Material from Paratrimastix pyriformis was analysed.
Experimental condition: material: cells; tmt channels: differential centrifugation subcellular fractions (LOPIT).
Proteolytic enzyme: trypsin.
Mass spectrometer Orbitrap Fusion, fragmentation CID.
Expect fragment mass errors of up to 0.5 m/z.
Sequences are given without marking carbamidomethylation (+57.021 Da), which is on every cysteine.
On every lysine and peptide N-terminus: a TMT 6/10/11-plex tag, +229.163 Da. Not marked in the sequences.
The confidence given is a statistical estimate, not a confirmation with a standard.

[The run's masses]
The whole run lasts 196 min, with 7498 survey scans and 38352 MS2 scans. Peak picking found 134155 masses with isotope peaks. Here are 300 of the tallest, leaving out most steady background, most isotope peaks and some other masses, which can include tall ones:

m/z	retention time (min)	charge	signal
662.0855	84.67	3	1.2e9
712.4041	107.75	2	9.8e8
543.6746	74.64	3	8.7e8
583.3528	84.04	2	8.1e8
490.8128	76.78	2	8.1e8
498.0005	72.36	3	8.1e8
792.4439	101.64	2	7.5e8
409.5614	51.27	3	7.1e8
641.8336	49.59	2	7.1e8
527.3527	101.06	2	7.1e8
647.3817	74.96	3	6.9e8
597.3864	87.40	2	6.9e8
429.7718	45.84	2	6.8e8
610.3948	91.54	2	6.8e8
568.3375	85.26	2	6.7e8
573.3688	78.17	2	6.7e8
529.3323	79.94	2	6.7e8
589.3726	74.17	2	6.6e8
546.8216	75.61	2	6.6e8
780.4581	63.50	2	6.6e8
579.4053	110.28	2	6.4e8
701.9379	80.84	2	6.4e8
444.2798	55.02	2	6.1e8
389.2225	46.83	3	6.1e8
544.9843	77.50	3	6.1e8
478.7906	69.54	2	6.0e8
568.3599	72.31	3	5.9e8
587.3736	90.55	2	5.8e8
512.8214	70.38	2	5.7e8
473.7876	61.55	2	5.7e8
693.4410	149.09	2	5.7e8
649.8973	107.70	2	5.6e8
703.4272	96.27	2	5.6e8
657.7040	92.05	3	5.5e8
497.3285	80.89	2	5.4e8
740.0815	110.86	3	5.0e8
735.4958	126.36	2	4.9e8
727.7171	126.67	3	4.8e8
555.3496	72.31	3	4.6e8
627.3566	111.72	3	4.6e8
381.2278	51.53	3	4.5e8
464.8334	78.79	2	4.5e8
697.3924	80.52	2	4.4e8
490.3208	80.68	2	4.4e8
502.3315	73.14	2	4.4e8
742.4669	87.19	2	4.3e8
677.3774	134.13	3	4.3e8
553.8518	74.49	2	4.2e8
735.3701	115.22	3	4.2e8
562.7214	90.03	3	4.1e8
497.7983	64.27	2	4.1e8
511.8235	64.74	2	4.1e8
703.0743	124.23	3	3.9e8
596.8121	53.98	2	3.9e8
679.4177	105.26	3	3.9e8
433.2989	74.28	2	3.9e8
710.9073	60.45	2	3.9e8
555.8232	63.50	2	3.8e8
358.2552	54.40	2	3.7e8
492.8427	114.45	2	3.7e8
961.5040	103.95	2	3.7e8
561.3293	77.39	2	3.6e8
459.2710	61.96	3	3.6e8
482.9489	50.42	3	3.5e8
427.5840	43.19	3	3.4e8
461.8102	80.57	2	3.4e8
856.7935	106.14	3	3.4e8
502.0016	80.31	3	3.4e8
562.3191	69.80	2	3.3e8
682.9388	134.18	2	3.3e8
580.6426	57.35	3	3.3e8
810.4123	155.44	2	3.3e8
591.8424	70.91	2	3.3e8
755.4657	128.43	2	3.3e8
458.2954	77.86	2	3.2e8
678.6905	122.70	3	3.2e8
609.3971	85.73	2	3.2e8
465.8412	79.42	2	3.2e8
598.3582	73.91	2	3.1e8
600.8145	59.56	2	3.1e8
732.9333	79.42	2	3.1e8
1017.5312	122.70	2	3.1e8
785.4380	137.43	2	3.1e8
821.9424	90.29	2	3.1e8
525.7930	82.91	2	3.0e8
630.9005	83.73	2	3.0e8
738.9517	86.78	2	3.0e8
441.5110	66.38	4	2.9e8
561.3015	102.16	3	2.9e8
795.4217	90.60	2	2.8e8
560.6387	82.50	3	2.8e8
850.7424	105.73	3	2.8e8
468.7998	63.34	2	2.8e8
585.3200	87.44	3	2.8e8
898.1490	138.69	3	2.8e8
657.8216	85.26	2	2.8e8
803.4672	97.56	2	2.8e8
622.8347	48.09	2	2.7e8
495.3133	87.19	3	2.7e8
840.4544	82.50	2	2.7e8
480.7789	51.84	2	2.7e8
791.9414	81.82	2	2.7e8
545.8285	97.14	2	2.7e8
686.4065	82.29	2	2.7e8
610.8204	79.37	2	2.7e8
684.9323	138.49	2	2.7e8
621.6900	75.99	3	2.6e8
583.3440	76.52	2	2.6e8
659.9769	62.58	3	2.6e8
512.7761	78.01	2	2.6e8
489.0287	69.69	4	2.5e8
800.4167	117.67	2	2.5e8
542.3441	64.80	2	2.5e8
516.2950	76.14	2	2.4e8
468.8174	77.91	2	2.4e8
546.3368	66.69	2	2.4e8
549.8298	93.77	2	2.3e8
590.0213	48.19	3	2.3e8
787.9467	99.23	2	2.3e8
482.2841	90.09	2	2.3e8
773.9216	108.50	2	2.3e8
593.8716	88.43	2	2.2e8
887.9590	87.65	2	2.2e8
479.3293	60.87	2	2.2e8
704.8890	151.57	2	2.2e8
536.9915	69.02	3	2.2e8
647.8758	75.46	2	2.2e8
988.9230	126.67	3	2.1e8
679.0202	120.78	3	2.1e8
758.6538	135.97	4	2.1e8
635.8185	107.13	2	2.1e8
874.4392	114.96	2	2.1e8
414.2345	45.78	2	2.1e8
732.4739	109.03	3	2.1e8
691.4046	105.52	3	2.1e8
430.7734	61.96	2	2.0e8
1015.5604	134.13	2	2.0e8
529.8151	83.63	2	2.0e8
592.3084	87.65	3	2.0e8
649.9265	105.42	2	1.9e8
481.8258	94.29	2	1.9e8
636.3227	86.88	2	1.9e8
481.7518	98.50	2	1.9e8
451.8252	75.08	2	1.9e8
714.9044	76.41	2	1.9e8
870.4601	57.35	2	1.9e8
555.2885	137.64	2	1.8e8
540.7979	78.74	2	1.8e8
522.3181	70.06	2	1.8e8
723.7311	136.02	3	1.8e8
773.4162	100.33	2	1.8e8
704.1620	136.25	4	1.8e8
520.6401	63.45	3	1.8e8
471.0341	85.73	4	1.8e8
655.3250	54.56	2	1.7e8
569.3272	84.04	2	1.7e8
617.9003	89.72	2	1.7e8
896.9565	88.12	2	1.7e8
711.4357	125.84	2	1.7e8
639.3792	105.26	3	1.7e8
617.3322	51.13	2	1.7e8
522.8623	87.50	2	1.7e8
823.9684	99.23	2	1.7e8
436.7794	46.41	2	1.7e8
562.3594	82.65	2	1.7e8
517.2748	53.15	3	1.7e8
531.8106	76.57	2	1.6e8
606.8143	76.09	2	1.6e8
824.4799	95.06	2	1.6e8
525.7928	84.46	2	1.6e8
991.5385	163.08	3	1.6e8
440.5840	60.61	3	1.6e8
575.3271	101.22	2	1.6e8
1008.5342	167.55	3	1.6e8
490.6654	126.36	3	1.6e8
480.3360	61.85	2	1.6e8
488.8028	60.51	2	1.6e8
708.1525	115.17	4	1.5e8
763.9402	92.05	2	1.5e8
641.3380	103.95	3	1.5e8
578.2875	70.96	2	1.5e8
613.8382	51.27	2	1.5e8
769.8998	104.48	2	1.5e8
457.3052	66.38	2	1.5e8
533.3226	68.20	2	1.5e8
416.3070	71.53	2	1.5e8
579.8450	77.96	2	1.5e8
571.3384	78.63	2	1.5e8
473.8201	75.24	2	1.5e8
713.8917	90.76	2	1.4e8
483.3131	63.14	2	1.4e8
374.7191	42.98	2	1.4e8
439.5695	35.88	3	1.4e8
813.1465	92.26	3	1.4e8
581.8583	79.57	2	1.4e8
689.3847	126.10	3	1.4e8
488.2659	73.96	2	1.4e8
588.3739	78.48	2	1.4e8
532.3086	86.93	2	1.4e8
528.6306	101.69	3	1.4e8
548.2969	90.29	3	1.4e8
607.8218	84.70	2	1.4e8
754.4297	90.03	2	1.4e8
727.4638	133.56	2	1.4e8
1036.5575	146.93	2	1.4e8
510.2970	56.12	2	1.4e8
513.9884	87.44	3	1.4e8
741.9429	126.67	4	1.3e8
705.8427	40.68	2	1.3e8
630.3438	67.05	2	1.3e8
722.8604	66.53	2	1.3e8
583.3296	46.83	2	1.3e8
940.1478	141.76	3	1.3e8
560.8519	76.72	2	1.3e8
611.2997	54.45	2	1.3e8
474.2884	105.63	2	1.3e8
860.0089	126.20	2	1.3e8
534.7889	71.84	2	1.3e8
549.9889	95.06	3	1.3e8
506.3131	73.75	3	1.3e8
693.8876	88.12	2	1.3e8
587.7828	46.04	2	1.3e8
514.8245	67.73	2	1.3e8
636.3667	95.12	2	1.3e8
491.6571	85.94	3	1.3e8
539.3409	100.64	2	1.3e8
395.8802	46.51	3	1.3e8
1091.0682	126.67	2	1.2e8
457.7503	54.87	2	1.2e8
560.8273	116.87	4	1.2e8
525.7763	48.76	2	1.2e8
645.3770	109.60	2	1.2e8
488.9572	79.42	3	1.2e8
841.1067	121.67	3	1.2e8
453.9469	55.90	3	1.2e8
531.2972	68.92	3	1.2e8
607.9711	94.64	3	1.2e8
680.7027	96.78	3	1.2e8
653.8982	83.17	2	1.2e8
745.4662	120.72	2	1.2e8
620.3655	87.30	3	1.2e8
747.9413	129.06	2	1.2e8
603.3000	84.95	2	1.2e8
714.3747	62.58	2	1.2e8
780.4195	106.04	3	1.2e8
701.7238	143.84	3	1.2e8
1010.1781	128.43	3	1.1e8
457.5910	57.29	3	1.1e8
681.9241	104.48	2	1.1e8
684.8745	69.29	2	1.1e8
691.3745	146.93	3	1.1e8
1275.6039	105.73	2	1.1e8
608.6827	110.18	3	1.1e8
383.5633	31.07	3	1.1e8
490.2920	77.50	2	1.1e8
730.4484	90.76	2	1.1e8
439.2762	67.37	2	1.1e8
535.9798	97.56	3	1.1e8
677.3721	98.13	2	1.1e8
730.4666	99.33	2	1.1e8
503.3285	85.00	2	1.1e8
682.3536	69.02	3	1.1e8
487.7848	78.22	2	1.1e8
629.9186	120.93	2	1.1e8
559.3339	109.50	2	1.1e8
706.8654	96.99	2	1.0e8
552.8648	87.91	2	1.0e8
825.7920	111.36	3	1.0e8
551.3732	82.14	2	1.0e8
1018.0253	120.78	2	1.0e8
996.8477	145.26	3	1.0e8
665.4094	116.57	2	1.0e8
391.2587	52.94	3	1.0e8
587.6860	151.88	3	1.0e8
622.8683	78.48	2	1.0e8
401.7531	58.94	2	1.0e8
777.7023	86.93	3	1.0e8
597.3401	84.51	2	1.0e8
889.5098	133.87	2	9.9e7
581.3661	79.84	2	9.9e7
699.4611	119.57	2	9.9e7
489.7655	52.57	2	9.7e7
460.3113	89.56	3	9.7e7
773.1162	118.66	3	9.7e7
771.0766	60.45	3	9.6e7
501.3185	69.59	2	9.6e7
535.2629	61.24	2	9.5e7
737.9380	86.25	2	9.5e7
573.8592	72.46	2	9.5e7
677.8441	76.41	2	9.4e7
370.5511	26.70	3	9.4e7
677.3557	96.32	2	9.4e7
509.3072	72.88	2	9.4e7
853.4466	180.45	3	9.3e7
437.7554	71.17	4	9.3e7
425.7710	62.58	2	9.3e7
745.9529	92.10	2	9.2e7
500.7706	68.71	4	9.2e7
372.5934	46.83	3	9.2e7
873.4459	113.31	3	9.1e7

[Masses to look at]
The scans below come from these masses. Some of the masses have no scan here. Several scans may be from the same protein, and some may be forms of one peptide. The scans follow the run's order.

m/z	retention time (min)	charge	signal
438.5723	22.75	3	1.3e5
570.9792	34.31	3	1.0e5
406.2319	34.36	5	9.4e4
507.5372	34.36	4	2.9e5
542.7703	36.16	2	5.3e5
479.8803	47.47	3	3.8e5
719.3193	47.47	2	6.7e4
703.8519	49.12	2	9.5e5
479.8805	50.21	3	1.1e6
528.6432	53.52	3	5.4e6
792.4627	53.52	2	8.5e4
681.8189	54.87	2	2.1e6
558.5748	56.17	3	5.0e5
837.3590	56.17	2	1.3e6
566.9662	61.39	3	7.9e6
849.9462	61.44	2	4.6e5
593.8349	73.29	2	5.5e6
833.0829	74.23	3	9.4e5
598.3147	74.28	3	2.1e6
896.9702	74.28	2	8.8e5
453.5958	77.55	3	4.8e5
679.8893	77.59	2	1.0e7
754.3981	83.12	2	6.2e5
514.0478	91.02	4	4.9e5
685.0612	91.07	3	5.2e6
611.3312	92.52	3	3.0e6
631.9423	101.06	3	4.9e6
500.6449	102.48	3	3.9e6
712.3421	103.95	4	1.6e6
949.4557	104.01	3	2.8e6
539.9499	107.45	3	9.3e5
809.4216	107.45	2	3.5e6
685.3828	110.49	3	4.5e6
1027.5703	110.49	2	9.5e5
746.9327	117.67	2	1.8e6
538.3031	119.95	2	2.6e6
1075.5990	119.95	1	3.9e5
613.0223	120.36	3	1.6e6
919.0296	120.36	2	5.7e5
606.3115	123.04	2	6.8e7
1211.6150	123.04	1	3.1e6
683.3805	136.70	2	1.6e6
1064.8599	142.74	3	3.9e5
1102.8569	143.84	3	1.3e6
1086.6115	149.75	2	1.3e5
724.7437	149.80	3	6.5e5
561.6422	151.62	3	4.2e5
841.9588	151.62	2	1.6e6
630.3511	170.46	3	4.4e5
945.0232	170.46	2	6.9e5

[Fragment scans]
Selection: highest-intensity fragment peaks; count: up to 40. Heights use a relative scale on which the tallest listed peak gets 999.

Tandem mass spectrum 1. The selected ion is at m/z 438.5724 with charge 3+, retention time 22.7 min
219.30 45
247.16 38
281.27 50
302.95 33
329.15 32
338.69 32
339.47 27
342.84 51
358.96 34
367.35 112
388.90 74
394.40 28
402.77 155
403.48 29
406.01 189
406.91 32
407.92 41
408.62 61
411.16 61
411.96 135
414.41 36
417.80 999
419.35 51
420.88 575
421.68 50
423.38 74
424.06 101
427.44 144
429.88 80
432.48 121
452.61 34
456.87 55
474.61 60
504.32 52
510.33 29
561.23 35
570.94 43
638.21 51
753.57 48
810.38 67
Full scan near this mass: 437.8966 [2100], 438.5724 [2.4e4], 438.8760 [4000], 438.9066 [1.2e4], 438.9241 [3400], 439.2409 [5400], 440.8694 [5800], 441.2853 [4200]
Candidate sequences:
- HHGDQVHVR, probability 99%
Source protein: RRM domain-containing protein (PAPYR_166, A0ABQ8V1I8)
Fragment assignments: 411.16 [y3], 510.33 [y4], 753.57 [y6], 810.38 [y7], 406.01 [y7²⁺], 367.35 [b1], 504.32 [b2], 561.23 [b3], 338.69 [b4²⁺], 402.77 [b5²⁺], 432.48 [parent-H2O³⁺]

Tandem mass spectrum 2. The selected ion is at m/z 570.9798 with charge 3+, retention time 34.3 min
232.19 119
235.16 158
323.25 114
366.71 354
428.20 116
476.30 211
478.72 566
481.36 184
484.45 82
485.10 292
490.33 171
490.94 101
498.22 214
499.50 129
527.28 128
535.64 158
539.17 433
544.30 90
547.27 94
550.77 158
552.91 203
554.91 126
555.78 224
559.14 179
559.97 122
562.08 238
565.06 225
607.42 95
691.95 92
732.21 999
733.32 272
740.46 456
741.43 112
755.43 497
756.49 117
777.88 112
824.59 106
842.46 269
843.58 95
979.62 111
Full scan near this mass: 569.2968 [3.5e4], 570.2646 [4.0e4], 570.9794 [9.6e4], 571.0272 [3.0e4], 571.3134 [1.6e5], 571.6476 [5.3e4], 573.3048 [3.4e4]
Candidate sequences:
- VVVVESHPHHEGR, probability 99%
Source protein: Translation initiation factor eIF2B subunit delta (PAPYR_4523, A0ABQ8UJR7)
Fragment assignments: 232.19 [y2], 498.22 [y4], 732.21 [y6], 366.71 [y6²⁺], 478.72 [y8²⁺], 691.95 [y12²⁺], 428.20 [b2], 527.28 [b3], 755.43 [b5], 842.46 [b6], 979.62 [b7], 490.33 [b7²⁺], 539.17 [b8²⁺], 607.42 [b9²⁺], 740.46 [b11²⁺], 481.36 [b7-H2O²⁺], 565.06 [parent-H2O³⁺], 733.32 [y6 isotope], 756.49 [b5 isotope], 843.58 [b6 isotope]

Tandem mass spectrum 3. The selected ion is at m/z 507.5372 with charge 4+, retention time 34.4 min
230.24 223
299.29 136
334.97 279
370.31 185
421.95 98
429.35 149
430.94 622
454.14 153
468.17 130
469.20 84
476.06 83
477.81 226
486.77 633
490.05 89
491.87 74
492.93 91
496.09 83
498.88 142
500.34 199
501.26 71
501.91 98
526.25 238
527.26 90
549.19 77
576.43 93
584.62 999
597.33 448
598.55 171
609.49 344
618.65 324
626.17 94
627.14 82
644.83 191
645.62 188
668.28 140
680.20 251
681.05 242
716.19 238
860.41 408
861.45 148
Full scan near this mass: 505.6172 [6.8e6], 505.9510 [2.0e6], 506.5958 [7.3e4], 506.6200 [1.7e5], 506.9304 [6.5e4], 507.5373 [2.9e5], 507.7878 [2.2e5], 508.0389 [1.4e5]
Candidate sequences:
- APAGAAAAKPHNEAHR, probability 99%
Source protein: RRM domain-containing protein (PAPYR_166, A0ABQ8V1I8)
Fragment assignments: 626.17 [y5], 860.41 [y7], 430.94 [y7²⁺], 609.49 [y8²⁺], 644.83 [y9²⁺], 680.20 [y10²⁺], 454.14 [y10³⁺], 716.19 [y11²⁺], 477.81 [y11³⁺], 526.25 [b4], 597.33 [b5], 668.28 [b6], 584.62 [b9²⁺], 468.17 [b11³⁺], 549.19 [b13³⁺], 618.65 [b15³⁺], 370.31 [a2 or b7²⁺], 527.26 [b4 isotope], 861.45 [y7 isotope]

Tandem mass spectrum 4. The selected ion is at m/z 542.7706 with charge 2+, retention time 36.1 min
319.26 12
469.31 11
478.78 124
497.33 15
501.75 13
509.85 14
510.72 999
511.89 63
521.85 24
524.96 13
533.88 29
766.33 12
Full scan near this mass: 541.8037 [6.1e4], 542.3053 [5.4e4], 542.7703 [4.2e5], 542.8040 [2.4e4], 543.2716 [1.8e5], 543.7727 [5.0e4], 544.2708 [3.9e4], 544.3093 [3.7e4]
Candidate sequences:
- M(ox)LM(ox)ESGR, probability 60%
Source protein: Hect e3 ubiquitin (PAPYR_5914, A0ABQ8UIW6), if the peptide is right
Fragment assignments: 319.26 [y3], 766.33 [b4], 533.88 [parent-H2O²⁺]

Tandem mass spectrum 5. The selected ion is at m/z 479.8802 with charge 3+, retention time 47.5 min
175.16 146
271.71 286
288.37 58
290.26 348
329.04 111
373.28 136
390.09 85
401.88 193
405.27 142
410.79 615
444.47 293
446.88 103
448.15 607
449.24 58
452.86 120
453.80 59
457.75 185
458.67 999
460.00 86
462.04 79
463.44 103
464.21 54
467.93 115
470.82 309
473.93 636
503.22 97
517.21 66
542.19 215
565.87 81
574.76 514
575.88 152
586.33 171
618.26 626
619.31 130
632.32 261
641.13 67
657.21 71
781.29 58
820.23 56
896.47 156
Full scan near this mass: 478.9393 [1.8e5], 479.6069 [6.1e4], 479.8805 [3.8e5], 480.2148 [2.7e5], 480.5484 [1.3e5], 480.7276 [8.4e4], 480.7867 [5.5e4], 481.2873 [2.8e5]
Candidate sequences:
- CLDYDHN(deam)DR, probability 99%
Source protein: PSI domain-containing protein (PAPYR_1971, A0ABQ8USA2)
Fragment assignments: 175.16 [y1], 290.26 [y2], 405.27 [y3], 542.19 [y4], 271.71 [y4²⁺], 657.21 [y5], 329.04 [y5²⁺], 820.23 [y6], 410.79 [y6²⁺], 390.09 [b1], 503.22 [b2], 618.26 [b3], 781.29 [b4], 896.47 [b5], 517.21 [b6²⁺], 574.76 [b7²⁺], 632.32 [b8²⁺], 401.88 [y6-H2O²⁺], 565.87 [b7-H2O²⁺], 473.93 [parent-H2O³⁺], 619.31 [b3 isotope]

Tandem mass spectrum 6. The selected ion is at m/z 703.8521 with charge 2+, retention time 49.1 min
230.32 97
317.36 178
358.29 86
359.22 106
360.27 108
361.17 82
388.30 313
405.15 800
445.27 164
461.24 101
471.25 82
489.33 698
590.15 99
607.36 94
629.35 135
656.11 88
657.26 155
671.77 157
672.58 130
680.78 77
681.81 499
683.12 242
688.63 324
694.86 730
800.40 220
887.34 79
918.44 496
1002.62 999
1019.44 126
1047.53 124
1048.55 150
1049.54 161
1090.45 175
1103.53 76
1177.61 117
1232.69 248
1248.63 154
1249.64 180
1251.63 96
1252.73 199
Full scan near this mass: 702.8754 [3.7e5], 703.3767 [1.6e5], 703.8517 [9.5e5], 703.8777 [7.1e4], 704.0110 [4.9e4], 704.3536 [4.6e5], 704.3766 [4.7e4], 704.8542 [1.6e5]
Candidate sequences:
- SATPDVSDTQ(deam)R, probability 99%
Source protein: Hect e3 ubiquitin (PAPYR_5914, A0ABQ8UIW6)
Fragment assignments: 405.15 [y3], 607.36 [y5], 918.44 [y8], 1019.44 [y9], 1090.45 [y10], 317.36 [b1], 388.30 [b2], 489.33 [b3], 800.40 [b6], 887.34 [b7], 1002.62 [b8], 1103.53 [b9], 1232.69 [b10], 471.25 [b3-H2O], 360.27 [a2], 461.24 [a3], 694.86 [parent-H2O²⁺]

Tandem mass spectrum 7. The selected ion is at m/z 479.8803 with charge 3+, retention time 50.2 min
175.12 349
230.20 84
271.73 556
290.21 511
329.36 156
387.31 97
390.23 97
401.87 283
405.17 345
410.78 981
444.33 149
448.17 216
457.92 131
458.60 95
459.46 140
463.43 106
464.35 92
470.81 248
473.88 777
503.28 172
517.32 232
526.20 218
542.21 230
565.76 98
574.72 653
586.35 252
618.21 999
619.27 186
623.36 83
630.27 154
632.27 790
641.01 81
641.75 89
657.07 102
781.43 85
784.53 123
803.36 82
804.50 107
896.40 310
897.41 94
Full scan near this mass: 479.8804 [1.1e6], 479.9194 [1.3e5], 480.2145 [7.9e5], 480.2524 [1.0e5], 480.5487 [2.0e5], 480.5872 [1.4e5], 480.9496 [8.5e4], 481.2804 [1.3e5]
Same precursor as scan 5, but 3 min later. The peaks in common include scan 5's b8²⁺, y1, y2, y3, y4, y4²⁺, y5²⁺ and y6²⁺.
Candidate sequences:
- CLDYDHN(deam)DR, probability 99%
Source protein: PSI domain-containing protein (PAPYR_1971, A0ABQ8USA2)
Fragment assignments: 175.12 [y1], 290.21 [y2], 405.17 [y3], 542.21 [y4], 271.73 [y4²⁺], 329.36 [y5²⁺], 410.78 [y6²⁺], 390.23 [b1], 503.28 [b2], 618.21 [b3], 781.43 [b4], 896.40 [b5], 517.32 [b6²⁺], 574.72 [b7²⁺], 632.27 [b8²⁺], 565.76 [b7-H2O²⁺], 623.36 [b8-H2O²⁺], 473.88 [parent-H2O³⁺], 619.27 [b3 isotope], 897.41 [b5 isotope]

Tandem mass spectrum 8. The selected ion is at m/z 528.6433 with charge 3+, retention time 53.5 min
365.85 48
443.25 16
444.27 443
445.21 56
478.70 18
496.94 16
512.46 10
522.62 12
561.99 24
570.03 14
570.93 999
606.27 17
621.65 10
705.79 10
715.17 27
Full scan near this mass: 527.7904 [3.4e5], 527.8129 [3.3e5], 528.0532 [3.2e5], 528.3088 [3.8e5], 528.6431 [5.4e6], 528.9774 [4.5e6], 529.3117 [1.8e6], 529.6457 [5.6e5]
Candidate sequences:
- VDPSPEKPTR, probability 90%
Source protein: X-ray repair cross-complementing protein 5 (PAPYR_2269, A0ABQ8UV38)
Fragment assignments: 365.85 [y4²⁺], 570.93 [y8²⁺], 444.27 [b2], 561.99 [y8-H2O²⁺], 445.21 [b2 isotope]

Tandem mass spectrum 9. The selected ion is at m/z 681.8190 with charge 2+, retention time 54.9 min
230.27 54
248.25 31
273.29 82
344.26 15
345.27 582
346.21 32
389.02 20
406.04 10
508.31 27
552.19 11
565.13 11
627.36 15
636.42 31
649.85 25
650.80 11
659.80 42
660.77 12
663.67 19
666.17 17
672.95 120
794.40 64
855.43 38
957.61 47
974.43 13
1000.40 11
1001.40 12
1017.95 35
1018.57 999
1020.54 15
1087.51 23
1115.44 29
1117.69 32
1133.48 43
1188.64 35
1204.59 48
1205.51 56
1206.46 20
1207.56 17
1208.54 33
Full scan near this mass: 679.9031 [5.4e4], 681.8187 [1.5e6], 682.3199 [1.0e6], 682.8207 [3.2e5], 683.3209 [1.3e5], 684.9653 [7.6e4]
Candidate sequences:
- N(deam)YGTQYCAR, probability 99%
Source protein: Hect e3 ubiquitin (PAPYR_5914, A0ABQ8UIW6)
Fragment assignments: 855.43 [y7], 1018.57 [y8], 345.27 [b1], 508.31 [b2], 794.40 [b5], 957.61 [b6], 1117.69 [b7], 1188.64 [b8], 672.95 [parent-H2O²⁺]

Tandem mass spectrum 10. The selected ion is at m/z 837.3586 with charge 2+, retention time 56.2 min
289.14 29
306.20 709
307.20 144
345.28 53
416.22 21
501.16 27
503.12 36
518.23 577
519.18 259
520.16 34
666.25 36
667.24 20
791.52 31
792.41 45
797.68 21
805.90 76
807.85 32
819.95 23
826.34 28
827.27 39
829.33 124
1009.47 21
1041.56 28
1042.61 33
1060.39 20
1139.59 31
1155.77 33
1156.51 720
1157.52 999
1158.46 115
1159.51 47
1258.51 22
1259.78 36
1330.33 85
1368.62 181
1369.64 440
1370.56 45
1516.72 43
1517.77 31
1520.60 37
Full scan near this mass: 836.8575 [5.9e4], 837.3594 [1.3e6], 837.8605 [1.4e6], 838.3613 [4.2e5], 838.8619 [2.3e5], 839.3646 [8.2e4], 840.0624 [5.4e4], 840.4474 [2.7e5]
Candidate sequences:
- DASYCSQDPDMR, probability 99%
Source protein: Hect e3 ubiquitin (PAPYR_5914, A0ABQ8UIW6)
Fragment assignments: 306.20 [y2], 518.23 [y4], 1258.51 [y10], 345.28 [b1], 416.22 [b2], 666.25 [b4], 826.34 [b5], 1041.56 [b7], 1156.51 [b8], 1368.62 [b10], 289.14 [y2-NH3], 501.16 [y4-NH3], 1139.59 [b8-NH3], 829.33 [parent-NH3²⁺], 519.18 [y4 isotope], 667.24 [b4 isotope]

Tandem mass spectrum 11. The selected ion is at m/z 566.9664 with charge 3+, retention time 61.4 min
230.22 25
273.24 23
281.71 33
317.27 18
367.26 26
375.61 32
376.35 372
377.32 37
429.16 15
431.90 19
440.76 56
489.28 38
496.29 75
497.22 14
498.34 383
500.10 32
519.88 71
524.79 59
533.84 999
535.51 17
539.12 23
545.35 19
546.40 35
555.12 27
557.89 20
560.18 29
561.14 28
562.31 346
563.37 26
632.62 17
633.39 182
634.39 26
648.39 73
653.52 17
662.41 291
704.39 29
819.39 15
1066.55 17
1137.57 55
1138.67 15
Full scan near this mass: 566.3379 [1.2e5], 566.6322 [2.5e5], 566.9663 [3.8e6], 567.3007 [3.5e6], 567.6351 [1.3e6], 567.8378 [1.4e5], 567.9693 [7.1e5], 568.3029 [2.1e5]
Candidate sequences:
- HEAPTDDAAWK, probability 99%
Source protein: X-ray repair cross-complementing protein 5 (PAPYR_2269, A0ABQ8UV38)
Fragment assignments: 376.35 [y1], 562.31 [y2], 281.71 [y2²⁺], 633.39 [y3], 704.39 [y4], 819.39 [y5], 367.26 [b1], 496.29 [b2], 440.76 [b6²⁺], 498.34 [b7²⁺], 1066.55 [b8], 533.84 [b8²⁺], 1137.57 [b9], 662.41 [b10²⁺], 489.28 [b7-H2O²⁺], 524.79 [b8-H2O²⁺], 377.32 [y1 isotope], 497.22 [b2 isotope], 563.37 [y2 isotope], 634.39 [y3 isotope], 1138.67 [b9 isotope]

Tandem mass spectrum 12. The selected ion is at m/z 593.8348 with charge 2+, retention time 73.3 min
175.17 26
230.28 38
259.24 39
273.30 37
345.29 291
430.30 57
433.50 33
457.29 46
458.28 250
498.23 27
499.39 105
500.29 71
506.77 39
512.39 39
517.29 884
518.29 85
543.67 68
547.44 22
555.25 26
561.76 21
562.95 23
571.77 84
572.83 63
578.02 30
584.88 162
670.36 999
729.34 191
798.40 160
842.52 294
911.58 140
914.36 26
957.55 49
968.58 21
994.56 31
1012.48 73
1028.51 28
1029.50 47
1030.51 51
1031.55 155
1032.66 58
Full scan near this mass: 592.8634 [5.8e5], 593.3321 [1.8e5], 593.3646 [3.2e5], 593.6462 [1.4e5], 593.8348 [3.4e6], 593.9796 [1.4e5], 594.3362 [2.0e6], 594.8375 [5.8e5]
Candidate sequences:
- DLPDQITR, probability 99%
Source protein: Translation initiation factor eIF2B subunit delta (PAPYR_4523, A0ABQ8UJR7)
Fragment assignments: 175.17 [y1], 517.29 [y4], 729.34 [y6], 842.52 [y7], 345.29 [b1], 458.28 [b2], 555.25 [b3], 670.36 [b4], 798.40 [b5], 911.58 [b6], 1012.48 [b7], 499.39 [y4-H2O], 994.56 [b7-H2O], 430.30 [a2], 584.88 [parent-H2O²⁺], 518.29 [y4 isotope]

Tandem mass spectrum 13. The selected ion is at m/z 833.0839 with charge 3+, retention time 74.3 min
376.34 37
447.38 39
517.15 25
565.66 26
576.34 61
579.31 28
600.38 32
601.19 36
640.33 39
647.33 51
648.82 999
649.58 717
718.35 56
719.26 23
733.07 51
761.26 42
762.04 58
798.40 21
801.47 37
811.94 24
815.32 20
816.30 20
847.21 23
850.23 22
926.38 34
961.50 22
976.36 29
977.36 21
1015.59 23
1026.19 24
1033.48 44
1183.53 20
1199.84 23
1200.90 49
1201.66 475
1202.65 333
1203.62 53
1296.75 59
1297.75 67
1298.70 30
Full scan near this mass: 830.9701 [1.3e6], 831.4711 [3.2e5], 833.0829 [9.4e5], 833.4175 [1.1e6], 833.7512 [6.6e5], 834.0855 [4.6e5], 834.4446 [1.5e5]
Candidate sequences:
- TEEEEEGPAPPPTGEAAEAK, probability 99%
Source protein: RRM domain-containing protein (PAPYR_166, A0ABQ8V1I8)
Fragment assignments: 376.34 [y1], 447.38 [y2], 576.34 [y3], 647.33 [y4], 600.38 [y10²⁺], 1296.75 [y11], 648.82 [y11²⁺], 733.07 [y13²⁺], 718.35 [b4], 976.36 [b6], 1033.48 [b7], 1201.66 [b9], 961.50 [b17²⁺], 1026.19 [b18²⁺], 1183.53 [b9-H2O], 719.26 [b4 isotope], 977.36 [b6 isotope], 1202.65 [b9 isotope]

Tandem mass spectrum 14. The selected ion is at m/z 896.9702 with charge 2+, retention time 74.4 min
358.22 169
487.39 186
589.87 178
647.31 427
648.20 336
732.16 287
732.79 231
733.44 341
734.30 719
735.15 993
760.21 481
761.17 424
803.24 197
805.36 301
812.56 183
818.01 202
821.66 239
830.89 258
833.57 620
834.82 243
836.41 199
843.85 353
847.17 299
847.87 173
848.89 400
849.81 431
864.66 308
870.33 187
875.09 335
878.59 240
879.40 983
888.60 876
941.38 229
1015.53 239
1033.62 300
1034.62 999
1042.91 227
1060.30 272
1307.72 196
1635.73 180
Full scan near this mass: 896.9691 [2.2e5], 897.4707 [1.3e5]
Candidate sequences:
- QECLPTTPCTK, probability 99%
Source protein: PSI domain-containing protein (PAPYR_1971, A0ABQ8USA2)
Fragment assignments: 734.30 [y4], 1033.62 [y7], 358.22 [b1], 487.39 [b2], 647.31 [b3], 760.21 [b4], 1015.53 [y7-H2O], 941.38 [b6-NH3], 732.16 [a4]

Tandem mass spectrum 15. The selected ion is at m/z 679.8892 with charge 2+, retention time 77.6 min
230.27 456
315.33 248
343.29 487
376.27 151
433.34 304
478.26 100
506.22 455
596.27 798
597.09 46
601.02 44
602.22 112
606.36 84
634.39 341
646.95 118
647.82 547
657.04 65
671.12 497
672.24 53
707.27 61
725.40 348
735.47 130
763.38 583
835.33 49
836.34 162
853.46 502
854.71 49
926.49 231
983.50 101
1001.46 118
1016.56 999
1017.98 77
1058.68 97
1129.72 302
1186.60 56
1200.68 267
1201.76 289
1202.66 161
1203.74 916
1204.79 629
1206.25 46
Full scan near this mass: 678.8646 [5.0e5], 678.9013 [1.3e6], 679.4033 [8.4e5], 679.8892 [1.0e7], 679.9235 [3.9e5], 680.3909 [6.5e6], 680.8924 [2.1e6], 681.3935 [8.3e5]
Candidate sequences:
- LYQEYGK, probability 99%
Source protein: X-ray repair cross-complementing protein 5 (PAPYR_2269, A0ABQ8UV38)
Fragment assignments: 376.27 [y1], 433.34 [y2], 596.27 [y3], 725.40 [y4], 853.46 [y5], 1016.56 [y6], 343.29 [b1], 506.22 [b2], 634.39 [b3], 763.38 [b4], 926.49 [b5], 983.50 [b6], 707.27 [y4-H2O], 835.33 [y5-H2O], 836.34 [y5-NH3], 315.33 [a1], 478.26 [a2], 606.36 [a3], 735.47 [a4], 671.12 [parent-H2O²⁺], 597.09 [y3 isotope]

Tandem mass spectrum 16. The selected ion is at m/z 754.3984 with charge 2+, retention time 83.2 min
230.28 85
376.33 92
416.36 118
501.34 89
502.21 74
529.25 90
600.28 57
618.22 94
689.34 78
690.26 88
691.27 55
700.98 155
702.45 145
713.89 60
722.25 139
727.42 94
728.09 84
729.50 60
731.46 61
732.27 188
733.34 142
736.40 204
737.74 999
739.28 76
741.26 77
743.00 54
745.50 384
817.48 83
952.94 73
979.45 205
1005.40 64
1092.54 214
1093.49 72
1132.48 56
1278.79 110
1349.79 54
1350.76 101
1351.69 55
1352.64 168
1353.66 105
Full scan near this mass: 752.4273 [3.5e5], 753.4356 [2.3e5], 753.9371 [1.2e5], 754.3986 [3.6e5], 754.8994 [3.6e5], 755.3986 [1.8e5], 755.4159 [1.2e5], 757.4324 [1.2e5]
Candidate sequences:
- WICQGTGSTLR, probability 90%
Source protein: X-ray repair cross-complementing protein 5 (PAPYR_2269, A0ABQ8UV38)
Fragment assignments: 979.45 [y9], 1092.54 [y10], 416.36 [b1], 529.25 [b2], 689.34 [b3], 817.48 [b4], 501.34 [a2], 745.50 [parent-H2O²⁺], 1093.49 [y10 isotope]

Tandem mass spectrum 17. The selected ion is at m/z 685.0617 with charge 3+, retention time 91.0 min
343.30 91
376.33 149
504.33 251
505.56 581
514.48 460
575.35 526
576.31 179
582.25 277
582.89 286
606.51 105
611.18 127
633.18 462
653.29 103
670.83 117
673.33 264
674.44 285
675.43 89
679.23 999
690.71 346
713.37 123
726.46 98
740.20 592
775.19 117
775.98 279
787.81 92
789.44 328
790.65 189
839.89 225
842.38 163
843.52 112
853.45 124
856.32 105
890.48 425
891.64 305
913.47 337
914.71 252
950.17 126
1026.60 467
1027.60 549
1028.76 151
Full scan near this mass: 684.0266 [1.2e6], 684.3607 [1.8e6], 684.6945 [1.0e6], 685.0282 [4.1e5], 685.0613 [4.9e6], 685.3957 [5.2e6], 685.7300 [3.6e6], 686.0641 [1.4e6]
Candidate sequences:
- ILAGEEAIHTDVAQK, probability 99%
Source protein: X-ray repair cross-complementing protein 5 (PAPYR_2269, A0ABQ8UV38)
Fragment assignments: 376.33 [y1], 504.33 [y2], 575.35 [y3], 674.44 [y4], 789.44 [y5], 890.48 [y6], 1027.60 [y7], 514.48 [y7²⁺], 606.51 [y9²⁺], 670.83 [y10²⁺], 856.32 [y14²⁺], 713.37 [b5], 842.38 [b6], 913.47 [b7], 1026.60 [b8], 582.25 [b9²⁺], 633.18 [b10²⁺], 690.71 [b11²⁺], 740.20 [b12²⁺], 839.89 [b14²⁺], 726.46 [y11-H2O²⁺], 343.30 [b1 or y7³⁺], 679.23 [parent-H2O³⁺], 576.31 [y3 isotope], 675.43 [y4 isotope], 843.52 [b6 isotope], 891.64 [y6 isotope], 1028.76 [y7 isotope]

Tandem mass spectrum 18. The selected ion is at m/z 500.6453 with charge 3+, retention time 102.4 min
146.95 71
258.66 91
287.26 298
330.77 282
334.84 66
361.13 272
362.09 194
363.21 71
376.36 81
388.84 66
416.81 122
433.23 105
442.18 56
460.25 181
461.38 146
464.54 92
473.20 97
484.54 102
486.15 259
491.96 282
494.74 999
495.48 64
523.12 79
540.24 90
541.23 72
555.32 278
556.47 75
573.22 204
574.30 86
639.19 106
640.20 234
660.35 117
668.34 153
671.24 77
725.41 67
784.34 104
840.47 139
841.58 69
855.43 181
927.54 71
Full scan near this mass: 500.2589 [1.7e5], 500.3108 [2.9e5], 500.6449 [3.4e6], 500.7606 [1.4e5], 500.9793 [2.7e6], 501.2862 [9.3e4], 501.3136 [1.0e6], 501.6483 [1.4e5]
Candidate sequences: not identified

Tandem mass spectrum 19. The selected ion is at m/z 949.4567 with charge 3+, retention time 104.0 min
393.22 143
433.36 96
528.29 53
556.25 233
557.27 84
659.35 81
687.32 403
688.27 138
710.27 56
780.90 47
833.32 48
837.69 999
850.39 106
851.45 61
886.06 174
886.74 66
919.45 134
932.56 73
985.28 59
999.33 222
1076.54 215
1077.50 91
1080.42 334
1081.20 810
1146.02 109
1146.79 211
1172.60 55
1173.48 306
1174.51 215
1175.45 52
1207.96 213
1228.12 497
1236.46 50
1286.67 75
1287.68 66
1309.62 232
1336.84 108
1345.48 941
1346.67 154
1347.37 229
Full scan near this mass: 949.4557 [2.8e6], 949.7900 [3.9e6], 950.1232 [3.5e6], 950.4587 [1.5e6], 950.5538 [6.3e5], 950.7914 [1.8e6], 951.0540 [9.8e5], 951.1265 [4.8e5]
Candidate sequences:
- YYMPCNDLWAARPECQEGK, probability 99%
Source protein: Hect e3 ubiquitin (PAPYR_5914, A0ABQ8UIW6)
Fragment assignments: 433.36 [y2], 850.39 [y5], 1076.54 [y7], 780.90 [y11²⁺], 837.69 [y12²⁺], 1080.42 [y16²⁺], 1146.02 [y17²⁺], 393.22 [b1], 556.25 [b2], 687.32 [b3], 1173.48 [b7], 999.33 [b14²⁺], 1207.96 [b17²⁺], 1236.46 [b18²⁺], 833.32 [y5-NH3], 528.29 [a2], 659.35 [a3], 886.06 [b12²⁺ or y13-H2O²⁺], 557.27 [b2 isotope], 688.27 [b3 isotope], 851.45 [y5 isotope], 1077.50 [y7 isotope], 1174.51 [b7 isotope]

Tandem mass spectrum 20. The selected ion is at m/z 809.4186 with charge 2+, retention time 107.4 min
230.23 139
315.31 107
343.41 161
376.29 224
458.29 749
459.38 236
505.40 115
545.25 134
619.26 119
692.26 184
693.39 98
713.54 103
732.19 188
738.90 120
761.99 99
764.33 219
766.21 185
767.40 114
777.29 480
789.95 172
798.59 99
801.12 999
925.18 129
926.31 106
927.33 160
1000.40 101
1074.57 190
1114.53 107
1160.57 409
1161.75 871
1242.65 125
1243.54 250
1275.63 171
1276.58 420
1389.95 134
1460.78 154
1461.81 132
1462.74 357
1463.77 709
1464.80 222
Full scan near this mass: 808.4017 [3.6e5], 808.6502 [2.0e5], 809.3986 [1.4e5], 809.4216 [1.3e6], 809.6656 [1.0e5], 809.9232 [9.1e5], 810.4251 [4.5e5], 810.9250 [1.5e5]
Candidate sequences:
- IDSFCFNEK, probability 99%
Source protein: Translation initiation factor eIF2B subunit delta (PAPYR_4523, A0ABQ8UJR7)
Fragment assignments: 376.29 [y1], 505.40 [y2], 619.26 [y3], 766.21 [y4], 1160.57 [y7], 1275.63 [y8], 343.41 [b1], 458.29 [b2], 545.25 [b3], 692.26 [b4], 1242.65 [b8], 315.31 [a1], 459.38 [b2 isotope], 693.39 [b4 isotope], 767.40 [y4 isotope]

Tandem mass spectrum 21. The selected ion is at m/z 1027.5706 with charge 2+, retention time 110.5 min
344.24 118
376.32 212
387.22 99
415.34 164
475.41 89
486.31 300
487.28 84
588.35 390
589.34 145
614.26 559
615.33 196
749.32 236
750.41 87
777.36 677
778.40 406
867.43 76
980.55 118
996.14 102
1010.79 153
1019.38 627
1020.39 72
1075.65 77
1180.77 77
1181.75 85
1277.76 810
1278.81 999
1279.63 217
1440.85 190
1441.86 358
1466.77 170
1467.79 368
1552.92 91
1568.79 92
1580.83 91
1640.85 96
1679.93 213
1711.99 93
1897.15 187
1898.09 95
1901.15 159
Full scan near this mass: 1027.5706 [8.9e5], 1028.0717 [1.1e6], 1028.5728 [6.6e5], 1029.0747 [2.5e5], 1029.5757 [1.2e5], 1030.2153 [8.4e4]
Candidate sequences:
- NAAQYPSLNYDLVK, probability 99%
Source protein: Hect e3 ubiquitin (PAPYR_5914, A0ABQ8UIW6)
Fragment assignments: 376.32 [y1], 475.41 [y2], 588.35 [y3], 980.55 [y6], 1180.77 [y8], 1277.76 [y9], 1440.85 [y10], 1568.79 [y11], 344.24 [b1], 415.34 [b2], 486.31 [b3], 614.26 [b4], 777.36 [b5], 1466.77 [b11], 1075.65 [y7-H2O], 387.22 [a2], 749.32 [a5], 487.28 [b3 isotope], 589.34 [y3 isotope], 615.33 [b4 isotope], 778.40 [b5 isotope]

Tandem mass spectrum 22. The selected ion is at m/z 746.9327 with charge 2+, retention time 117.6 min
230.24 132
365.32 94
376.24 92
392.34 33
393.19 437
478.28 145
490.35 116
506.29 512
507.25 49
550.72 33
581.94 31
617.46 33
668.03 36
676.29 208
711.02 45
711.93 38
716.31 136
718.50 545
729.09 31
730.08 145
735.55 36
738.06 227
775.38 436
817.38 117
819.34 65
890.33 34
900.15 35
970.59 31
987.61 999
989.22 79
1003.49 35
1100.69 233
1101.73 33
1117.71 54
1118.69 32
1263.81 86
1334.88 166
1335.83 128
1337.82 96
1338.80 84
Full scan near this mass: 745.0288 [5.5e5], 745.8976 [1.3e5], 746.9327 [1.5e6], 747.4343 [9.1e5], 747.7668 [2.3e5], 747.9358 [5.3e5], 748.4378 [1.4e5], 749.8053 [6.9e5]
Candidate sequences:
- YLPDVWNK, probability 99%
Source protein: Hect e3 ubiquitin (PAPYR_5914, A0ABQ8UIW6)
Fragment assignments: 376.24 [y1], 490.35 [y2], 676.29 [y3], 775.38 [y4], 890.33 [y5], 987.61 [y6], 1100.69 [y7], 550.72 [y7²⁺], 393.19 [b1], 506.29 [b2], 718.50 [b4], 817.38 [b5], 1003.49 [b6], 1117.71 [b7], 970.59 [y6-NH3], 365.32 [a1], 478.28 [a2], 738.06 [parent-H2O²⁺], 507.25 [b2 isotope], 1101.73 [y7 isotope], 1118.69 [b7 isotope]

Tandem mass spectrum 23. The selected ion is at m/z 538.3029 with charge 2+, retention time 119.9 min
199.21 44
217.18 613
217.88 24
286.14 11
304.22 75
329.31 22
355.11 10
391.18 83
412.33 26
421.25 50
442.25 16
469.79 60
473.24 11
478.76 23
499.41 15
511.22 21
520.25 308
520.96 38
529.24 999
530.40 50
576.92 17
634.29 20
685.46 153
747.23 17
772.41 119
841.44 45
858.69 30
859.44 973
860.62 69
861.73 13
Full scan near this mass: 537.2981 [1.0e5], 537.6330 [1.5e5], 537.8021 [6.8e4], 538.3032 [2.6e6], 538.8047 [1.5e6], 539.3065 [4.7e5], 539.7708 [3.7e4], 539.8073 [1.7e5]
Candidate sequences:
- VLGWSSPT, probability 99%
Source protein: Hect e3 ubiquitin (PAPYR_5914, A0ABQ8UIW6)
Fragment assignments: 217.18 [y2], 304.22 [y3], 391.18 [y4], 634.29 [y6], 329.31 [b1], 685.46 [b4], 772.41 [b5], 859.44 [b6], 199.21 [y2-H2O], 841.44 [b6-H2O], 529.24 [parent-H2O²⁺], 860.62 [b6 isotope]

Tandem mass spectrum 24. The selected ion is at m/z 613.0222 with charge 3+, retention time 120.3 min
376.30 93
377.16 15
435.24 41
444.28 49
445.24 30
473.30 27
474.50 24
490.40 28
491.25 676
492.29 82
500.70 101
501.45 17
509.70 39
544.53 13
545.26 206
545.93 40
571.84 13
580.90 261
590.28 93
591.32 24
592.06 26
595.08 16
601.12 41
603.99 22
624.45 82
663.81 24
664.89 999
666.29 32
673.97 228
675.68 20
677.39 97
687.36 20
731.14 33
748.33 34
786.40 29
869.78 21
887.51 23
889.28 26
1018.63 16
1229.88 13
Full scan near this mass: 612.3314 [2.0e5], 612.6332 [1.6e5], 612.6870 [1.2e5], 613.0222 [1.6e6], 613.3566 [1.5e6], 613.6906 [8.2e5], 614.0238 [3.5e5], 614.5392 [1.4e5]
Candidate sequences:
- VGTSLVTMAASVDK, probability 99%
Source protein: Translation initiation factor eIF2B subunit delta (PAPYR_4523, A0ABQ8UJR7)
Fragment assignments: 376.30 [y1], 491.25 [y2], 590.28 [y3], 677.39 [y4], 748.33 [y5], 687.36 [b5], 786.40 [b6], 887.51 [b7], 444.28 [b7²⁺], 509.70 [b8²⁺], 545.26 [b9²⁺], 580.90 [b10²⁺], 624.45 [b11²⁺], 673.97 [b12²⁺], 473.30 [y2-H2O], 435.24 [b7-H2O²⁺], 500.70 [b8-H2O²⁺], 664.89 [b12-H2O²⁺], 377.16 [y1 isotope], 492.29 [y2 isotope], 591.32 [y3 isotope]

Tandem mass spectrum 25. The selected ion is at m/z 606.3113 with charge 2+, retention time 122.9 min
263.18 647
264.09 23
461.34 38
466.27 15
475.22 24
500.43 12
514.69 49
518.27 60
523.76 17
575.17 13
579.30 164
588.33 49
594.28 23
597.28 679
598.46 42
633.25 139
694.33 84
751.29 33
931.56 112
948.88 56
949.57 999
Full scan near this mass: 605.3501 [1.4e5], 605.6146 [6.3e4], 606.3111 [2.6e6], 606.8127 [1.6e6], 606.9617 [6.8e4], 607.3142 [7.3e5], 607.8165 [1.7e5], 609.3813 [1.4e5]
Candidate sequences:
- TTFDGPTPF, probability 99%
Source protein: Hect e3 ubiquitin (PAPYR_5914, A0ABQ8UIW6)
Fragment assignments: 263.18 [y2], 461.34 [y4], 518.27 [y5], 633.25 [y6], 579.30 [b3], 694.33 [b4], 751.29 [b5], 949.57 [b7], 931.56 [b7-H2O], 597.28 [parent-H2O²⁺]

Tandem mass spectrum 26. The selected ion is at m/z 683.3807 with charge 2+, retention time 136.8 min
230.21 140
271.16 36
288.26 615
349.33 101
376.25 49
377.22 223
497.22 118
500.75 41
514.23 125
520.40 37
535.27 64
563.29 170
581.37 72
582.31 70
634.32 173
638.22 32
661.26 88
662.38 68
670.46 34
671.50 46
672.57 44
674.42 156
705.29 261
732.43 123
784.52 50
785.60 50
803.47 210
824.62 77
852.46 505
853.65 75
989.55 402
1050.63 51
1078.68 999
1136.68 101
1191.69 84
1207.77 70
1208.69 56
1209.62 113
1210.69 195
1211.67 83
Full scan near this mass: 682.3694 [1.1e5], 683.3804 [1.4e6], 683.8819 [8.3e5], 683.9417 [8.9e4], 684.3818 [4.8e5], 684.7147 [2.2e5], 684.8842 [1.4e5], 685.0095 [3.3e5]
Candidate sequences:
- FWAAFPEIR, probability 99%
Source protein: Uncharacterized protein (PAPYR_8634, A0ABQ8UA62)
Fragment assignments: 288.26 [y2], 514.23 [y4], 661.26 [y5], 732.43 [y6], 803.47 [y7], 989.55 [y8], 377.22 [b1], 563.29 [b2], 634.32 [b3], 705.29 [b4], 852.46 [b5], 1078.68 [b7], 1191.69 [b8], 271.16 [y2-NH3], 497.22 [y4-NH3], 349.33 [a1], 535.27 [a2], 1050.63 [a7], 674.42 [parent-H2O²⁺], 853.65 [b5 isotope]

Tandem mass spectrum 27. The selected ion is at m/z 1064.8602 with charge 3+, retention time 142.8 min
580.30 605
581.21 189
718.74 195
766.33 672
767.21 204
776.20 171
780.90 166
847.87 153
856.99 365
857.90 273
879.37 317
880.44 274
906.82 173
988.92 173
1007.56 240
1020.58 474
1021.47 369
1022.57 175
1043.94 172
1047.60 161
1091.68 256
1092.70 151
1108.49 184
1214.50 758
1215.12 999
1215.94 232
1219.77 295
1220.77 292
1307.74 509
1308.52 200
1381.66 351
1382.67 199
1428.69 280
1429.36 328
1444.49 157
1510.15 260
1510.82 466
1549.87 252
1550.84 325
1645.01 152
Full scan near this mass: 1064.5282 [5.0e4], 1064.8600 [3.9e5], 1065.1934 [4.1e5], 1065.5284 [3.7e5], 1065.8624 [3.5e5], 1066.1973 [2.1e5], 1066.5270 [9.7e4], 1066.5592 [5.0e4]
Candidate sequences:
- TIYEQGVAQCGLYVDSATQLWNQYR, probability 90%
Source protein: RRM domain-containing protein (PAPYR_166, A0ABQ8V1I8)
Fragment assignments: 580.30 [y4], 766.33 [y5], 1007.56 [y7], 1108.49 [y8], 1381.66 [y11], 1020.58 [b7], 1091.68 [b8], 1219.77 [b9], 1549.87 [b12], 856.99 [b13²⁺], 906.82 [b14²⁺], 1214.50 [b20²⁺], 1428.69 [b23²⁺], 1510.15 [b24²⁺], 847.87 [b13-H2O²⁺], 879.37 [y6 or y14²⁺], 581.21 [y4 isotope], 767.21 [y5 isotope], 1021.47 [b7 isotope], 1092.70 [b8 isotope], 1382.67 [y11 isotope]

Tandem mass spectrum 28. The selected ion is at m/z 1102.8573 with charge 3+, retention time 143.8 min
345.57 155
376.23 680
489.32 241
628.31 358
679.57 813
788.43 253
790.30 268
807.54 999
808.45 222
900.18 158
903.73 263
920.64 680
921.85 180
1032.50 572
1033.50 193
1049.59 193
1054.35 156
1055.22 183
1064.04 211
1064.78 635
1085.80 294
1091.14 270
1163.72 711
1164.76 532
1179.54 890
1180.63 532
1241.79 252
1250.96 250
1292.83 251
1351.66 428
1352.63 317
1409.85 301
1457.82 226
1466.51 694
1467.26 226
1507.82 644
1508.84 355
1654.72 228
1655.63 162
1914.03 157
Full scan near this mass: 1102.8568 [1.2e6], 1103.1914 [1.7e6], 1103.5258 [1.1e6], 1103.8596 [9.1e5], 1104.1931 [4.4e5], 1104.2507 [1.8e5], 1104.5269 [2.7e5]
Candidate sequences:
- DIGICDEFGDGVM(ox)DGSTEGGEIQW(kyn)LK, probability 90%
Source protein: Hect e3 ubiquitin (PAPYR_5914, A0ABQ8UIW6)
Fragment assignments: 376.23 [y1], 489.32 [y2], 679.57 [y3], 807.54 [y4], 920.64 [y5], 1049.59 [y6], 1163.72 [y8], 1292.83 [y9], 1064.78 [y18²⁺], 628.31 [b4], 788.43 [b5], 1032.50 [b7], 1179.54 [b8], 1351.66 [b10], 1507.82 [b12], 1654.72 [b13], 1914.03 [b16], 1250.96 [b22²⁺], 1409.85 [b24²⁺], 1466.51 [b25²⁺], 1241.79 [b22-H2O²⁺], 903.73 [b6 or y5-NH3], 808.45 [y4 isotope], 1033.50 [b7 isotope], 1164.76 [y8 isotope], 1180.63 [b8 isotope], 1352.63 [b10 isotope], 1508.84 [b12 isotope], 1655.63 [b13 isotope]

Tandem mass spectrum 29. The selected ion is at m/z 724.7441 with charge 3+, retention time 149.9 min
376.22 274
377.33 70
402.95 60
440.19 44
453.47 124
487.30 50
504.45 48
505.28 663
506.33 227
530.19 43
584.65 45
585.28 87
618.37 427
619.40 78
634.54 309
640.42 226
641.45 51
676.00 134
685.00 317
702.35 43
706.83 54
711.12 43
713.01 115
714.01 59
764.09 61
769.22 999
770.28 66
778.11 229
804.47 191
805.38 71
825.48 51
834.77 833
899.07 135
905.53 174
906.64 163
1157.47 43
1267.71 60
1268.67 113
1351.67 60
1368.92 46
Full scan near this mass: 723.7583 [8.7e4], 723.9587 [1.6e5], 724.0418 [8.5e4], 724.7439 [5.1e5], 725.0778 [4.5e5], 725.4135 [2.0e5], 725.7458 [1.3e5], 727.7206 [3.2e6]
Candidate sequences:
- PLSLPMQDGVTWLEK, probability 99%
Source protein: Translation initiation factor eIF2B subunit delta (PAPYR_4523, A0ABQ8UJR7)
Fragment assignments: 376.22 [y1], 505.28 [y2], 618.37 [y3], 804.47 [y4], 402.95 [y4²⁺], 905.53 [y5], 453.47 [y5²⁺], 440.19 [b2], 640.42 [b4], 585.28 [b9²⁺], 1267.71 [b10], 634.54 [b10²⁺], 685.00 [b11²⁺], 778.11 [b12²⁺], 834.77 [b13²⁺], 899.07 [b14²⁺], 487.30 [y2-H2O], 1351.67 [b11-NH3], 676.00 [b11-H2O²⁺], 769.22 [b12-H2O²⁺], 825.48 [b13-H2O²⁺], 377.33 [y1 isotope], 506.33 [y2 isotope], 619.40 [y3 isotope], 641.45 [b4 isotope], 805.38 [y4 isotope]

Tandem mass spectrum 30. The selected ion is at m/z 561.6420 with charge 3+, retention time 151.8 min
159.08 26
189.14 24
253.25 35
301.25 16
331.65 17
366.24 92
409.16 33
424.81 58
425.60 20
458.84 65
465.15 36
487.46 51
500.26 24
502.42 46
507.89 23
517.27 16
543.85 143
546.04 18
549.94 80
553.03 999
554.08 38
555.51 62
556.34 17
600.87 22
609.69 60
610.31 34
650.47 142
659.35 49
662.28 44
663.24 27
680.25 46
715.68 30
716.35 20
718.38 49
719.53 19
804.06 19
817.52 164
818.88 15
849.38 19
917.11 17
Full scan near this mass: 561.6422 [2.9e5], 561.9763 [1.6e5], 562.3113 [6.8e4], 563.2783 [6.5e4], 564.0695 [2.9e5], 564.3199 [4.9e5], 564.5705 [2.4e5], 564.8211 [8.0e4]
Candidate sequences:
- YLPDVWNTVLPH, probability 99%
Source protein: a variant or close relative of Hect e3 ubiquitin (PAPYR_5914, A0ABQ8UIW6)
Fragment assignments: 253.25 [y2], 366.24 [y3], 465.15 [y4], 680.25 [y6], 718.38 [b4], 817.52 [b5], 502.42 [b6²⁺], 659.35 [b9²⁺], 424.81 [y7-H2O²⁺], 600.87 [b8-H2O²⁺], 650.47 [b9-H2O²⁺], 159.08 [immonium W], 719.53 [b4 isotope]

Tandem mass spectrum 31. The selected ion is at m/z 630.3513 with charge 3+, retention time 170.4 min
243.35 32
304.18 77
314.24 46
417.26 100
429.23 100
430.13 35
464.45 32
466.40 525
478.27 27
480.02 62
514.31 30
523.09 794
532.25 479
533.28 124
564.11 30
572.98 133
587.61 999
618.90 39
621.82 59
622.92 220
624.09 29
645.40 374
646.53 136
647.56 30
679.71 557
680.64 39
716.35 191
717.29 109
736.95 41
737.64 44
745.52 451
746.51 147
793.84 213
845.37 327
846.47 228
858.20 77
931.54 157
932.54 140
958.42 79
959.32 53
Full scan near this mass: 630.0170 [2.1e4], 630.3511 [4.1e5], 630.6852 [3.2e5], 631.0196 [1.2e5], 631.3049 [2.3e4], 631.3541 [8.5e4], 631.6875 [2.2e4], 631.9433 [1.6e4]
Candidate sequences:
- FTPAVWLEALDIER, probability 99%
Source protein: RRM domain-containing protein (PAPYR_166, A0ABQ8V1I8)
Fragment assignments: 304.18 [y2], 417.26 [y3], 532.25 [y4], 645.40 [y5], 716.35 [y6], 845.37 [y7], 958.42 [y8], 480.02 [y8²⁺], 572.98 [y9²⁺], 478.27 [b2], 745.52 [b5], 931.54 [b6], 466.40 [b6²⁺], 523.09 [b7²⁺], 587.61 [b8²⁺], 679.71 [b10²⁺], 736.95 [b11²⁺], 793.84 [b12²⁺], 858.20 [b13²⁺], 533.28 [y4 isotope], 646.53 [y5 isotope], 717.29 [y6 isotope], 746.51 [b5 isotope], 846.47 [y7 isotope], 959.32 [y8 isotope]

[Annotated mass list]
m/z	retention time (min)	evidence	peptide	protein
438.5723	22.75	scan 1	HHGDQVHVR	RRM domain-containing protein (A0ABQ8V1I8)
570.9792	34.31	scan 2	VVVVESHPHHEGR	Translation initiation factor eIF2B subunit delta (A0ABQ8UJR7)
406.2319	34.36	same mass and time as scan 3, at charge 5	APAGAAAAKPHNEAHR	RRM domain-containing protein (A0ABQ8V1I8)
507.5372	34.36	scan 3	APAGAAAAKPHNEAHR	RRM domain-containing protein (A0ABQ8V1I8)
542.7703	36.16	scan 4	M(ox)LM(ox)ESGR (uncertain)	Hect e3 ubiquitin (A0ABQ8UIW6), if the peptide is right
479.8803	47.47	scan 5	CLDYDHN(deam)DR	PSI domain-containing protein (A0ABQ8USA2)
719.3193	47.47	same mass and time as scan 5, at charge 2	CLDYDHN(deam)DR	PSI domain-containing protein (A0ABQ8USA2)
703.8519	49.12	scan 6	SATPDVSDTQ(deam)R	Hect e3 ubiquitin (A0ABQ8UIW6)
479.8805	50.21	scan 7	CLDYDHN(deam)DR	PSI domain-containing protein (A0ABQ8USA2)
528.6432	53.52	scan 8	VDPSPEKPTR	X-ray repair cross-complementing protein 5 (A0ABQ8UV38)
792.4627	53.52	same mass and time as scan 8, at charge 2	VDPSPEKPTR	X-ray repair cross-complementing protein 5 (A0ABQ8UV38)
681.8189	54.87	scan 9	N(deam)YGTQYCAR	Hect e3 ubiquitin (A0ABQ8UIW6)
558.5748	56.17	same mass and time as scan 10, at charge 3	DASYCSQDPDMR	Hect e3 ubiquitin (A0ABQ8UIW6)
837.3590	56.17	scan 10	DASYCSQDPDMR	Hect e3 ubiquitin (A0ABQ8UIW6)
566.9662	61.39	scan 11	HEAPTDDAAWK	X-ray repair cross-complementing protein 5 (A0ABQ8UV38)
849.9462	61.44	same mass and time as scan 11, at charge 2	HEAPTDDAAWK	X-ray repair cross-complementing protein 5 (A0ABQ8UV38)
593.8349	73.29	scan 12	DLPDQITR	Translation initiation factor eIF2B subunit delta (A0ABQ8UJR7)
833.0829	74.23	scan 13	TEEEEEGPAPPPTGEAAEAK	RRM domain-containing protein (A0ABQ8V1I8)
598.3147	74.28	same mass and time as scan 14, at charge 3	QECLPTTPCTK	PSI domain-containing protein (A0ABQ8USA2)
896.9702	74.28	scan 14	QECLPTTPCTK	PSI domain-containing protein (A0ABQ8USA2)
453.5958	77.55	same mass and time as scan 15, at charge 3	LYQEYGK	X-ray repair cross-complementing protein 5 (A0ABQ8UV38)
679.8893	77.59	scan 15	LYQEYGK	X-ray repair cross-complementing protein 5 (A0ABQ8UV38)
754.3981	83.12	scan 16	WICQGTGSTLR	X-ray repair cross-complementing protein 5 (A0ABQ8UV38)
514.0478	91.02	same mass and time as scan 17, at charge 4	ILAGEEAIHTDVAQK	X-ray repair cross-complementing protein 5 (A0ABQ8UV38)
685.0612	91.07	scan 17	ILAGEEAIHTDVAQK	X-ray repair cross-complementing protein 5 (A0ABQ8UV38)
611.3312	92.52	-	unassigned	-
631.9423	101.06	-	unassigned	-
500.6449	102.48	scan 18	unassigned	-
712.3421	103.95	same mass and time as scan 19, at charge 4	YYMPCNDLWAARPECQEGK	Hect e3 ubiquitin (A0ABQ8UIW6)
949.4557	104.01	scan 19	YYMPCNDLWAARPECQEGK	Hect e3 ubiquitin (A0ABQ8UIW6)
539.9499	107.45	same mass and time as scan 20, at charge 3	IDSFCFNEK	Translation initiation factor eIF2B subunit delta (A0ABQ8UJR7)
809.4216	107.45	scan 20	IDSFCFNEK	Translation initiation factor eIF2B subunit delta (A0ABQ8UJR7)
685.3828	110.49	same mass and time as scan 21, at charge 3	NAAQYPSLNYDLVK	Hect e3 ubiquitin (A0ABQ8UIW6)
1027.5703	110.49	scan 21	NAAQYPSLNYDLVK	Hect e3 ubiquitin (A0ABQ8UIW6)
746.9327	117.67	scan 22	YLPDVWNK	Hect e3 ubiquitin (A0ABQ8UIW6)
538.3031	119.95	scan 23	VLGWSSPT	Hect e3 ubiquitin (A0ABQ8UIW6)
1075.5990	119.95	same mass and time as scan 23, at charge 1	VLGWSSPT	Hect e3 ubiquitin (A0ABQ8UIW6)
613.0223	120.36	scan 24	VGTSLVTMAASVDK	Translation initiation factor eIF2B subunit delta (A0ABQ8UJR7)
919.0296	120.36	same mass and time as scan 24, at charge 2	VGTSLVTMAASVDK	Translation initiation factor eIF2B subunit delta (A0ABQ8UJR7)
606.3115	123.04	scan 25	TTFDGPTPF	Hect e3 ubiquitin (A0ABQ8UIW6)
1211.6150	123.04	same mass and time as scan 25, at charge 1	TTFDGPTPF	Hect e3 ubiquitin (A0ABQ8UIW6)
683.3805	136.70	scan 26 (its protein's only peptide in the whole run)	FWAAFPEIR	Uncharacterized protein (A0ABQ8UA62) (rests on one peptide)
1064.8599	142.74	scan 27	TIYEQGVAQCGLYVDSATQLWNQYR	RRM domain-containing protein (A0ABQ8V1I8)
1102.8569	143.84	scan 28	DIGICDEFGDGVM(ox)DGSTEGGEIQW(kyn)LK	Hect e3 ubiquitin (A0ABQ8UIW6)
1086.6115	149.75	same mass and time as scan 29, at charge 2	PLSLPMQDGVTWLEK	Translation initiation factor eIF2B subunit delta (A0ABQ8UJR7)
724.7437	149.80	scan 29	PLSLPMQDGVTWLEK	Translation initiation factor eIF2B subunit delta (A0ABQ8UJR7)
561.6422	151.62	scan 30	YLPDVWNTVLPH	a variant or close relative of Hect e3 ubiquitin (A0ABQ8UIW6)
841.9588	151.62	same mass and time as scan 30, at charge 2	YLPDVWNTVLPH	a variant or close relative of Hect e3 ubiquitin (A0ABQ8UIW6)
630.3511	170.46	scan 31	FTPAVWLEALDIER	RRM domain-containing protein (A0ABQ8V1I8)
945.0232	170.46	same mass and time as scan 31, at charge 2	FTPAVWLEALDIER	RRM domain-containing protein (A0ABQ8V1I8)

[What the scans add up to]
- Scans 1, 3, 13, 27 and 31: 5 peptides of RRM domain-containing protein (PAPYR_166, A0ABQ8V1I8). These scans cover residues 76-100, 629-651, 796-815 and 987-1002 of its 1130 residues.
- Scans 2, 12, 20, 24 and 29: 5 peptides of Translation initiation factor eIF2B subunit delta (PAPYR_4523, A0ABQ8UJR7). These scans cover residues 60-67, 77-91, 167-179, 226-239 and 257-265 of its 342 residues.
- Scans 5, 7 and 14: 2 peptides of PSI domain-containing protein (PAPYR_1971, A0ABQ8USA2). These scans cover residues 146-154 and 212-222 of its 397 residues.
- Scans 6, 9, 10, 19, 21, 22, 23, 25, 28 and 30: 10 peptides of Hect e3 ubiquitin (PAPYR_5914, A0ABQ8UIW6) or of its close relatives. Scan 4 may belong here too.
- Scans 8, 11, 15, 16 and 17: 5 peptides of X-ray repair cross-complementing protein 5 (PAPYR_2269, A0ABQ8UV38). These scans cover residues 268-282, 383-393, 399-405, 509-518 and 617-627 of its 721 residues.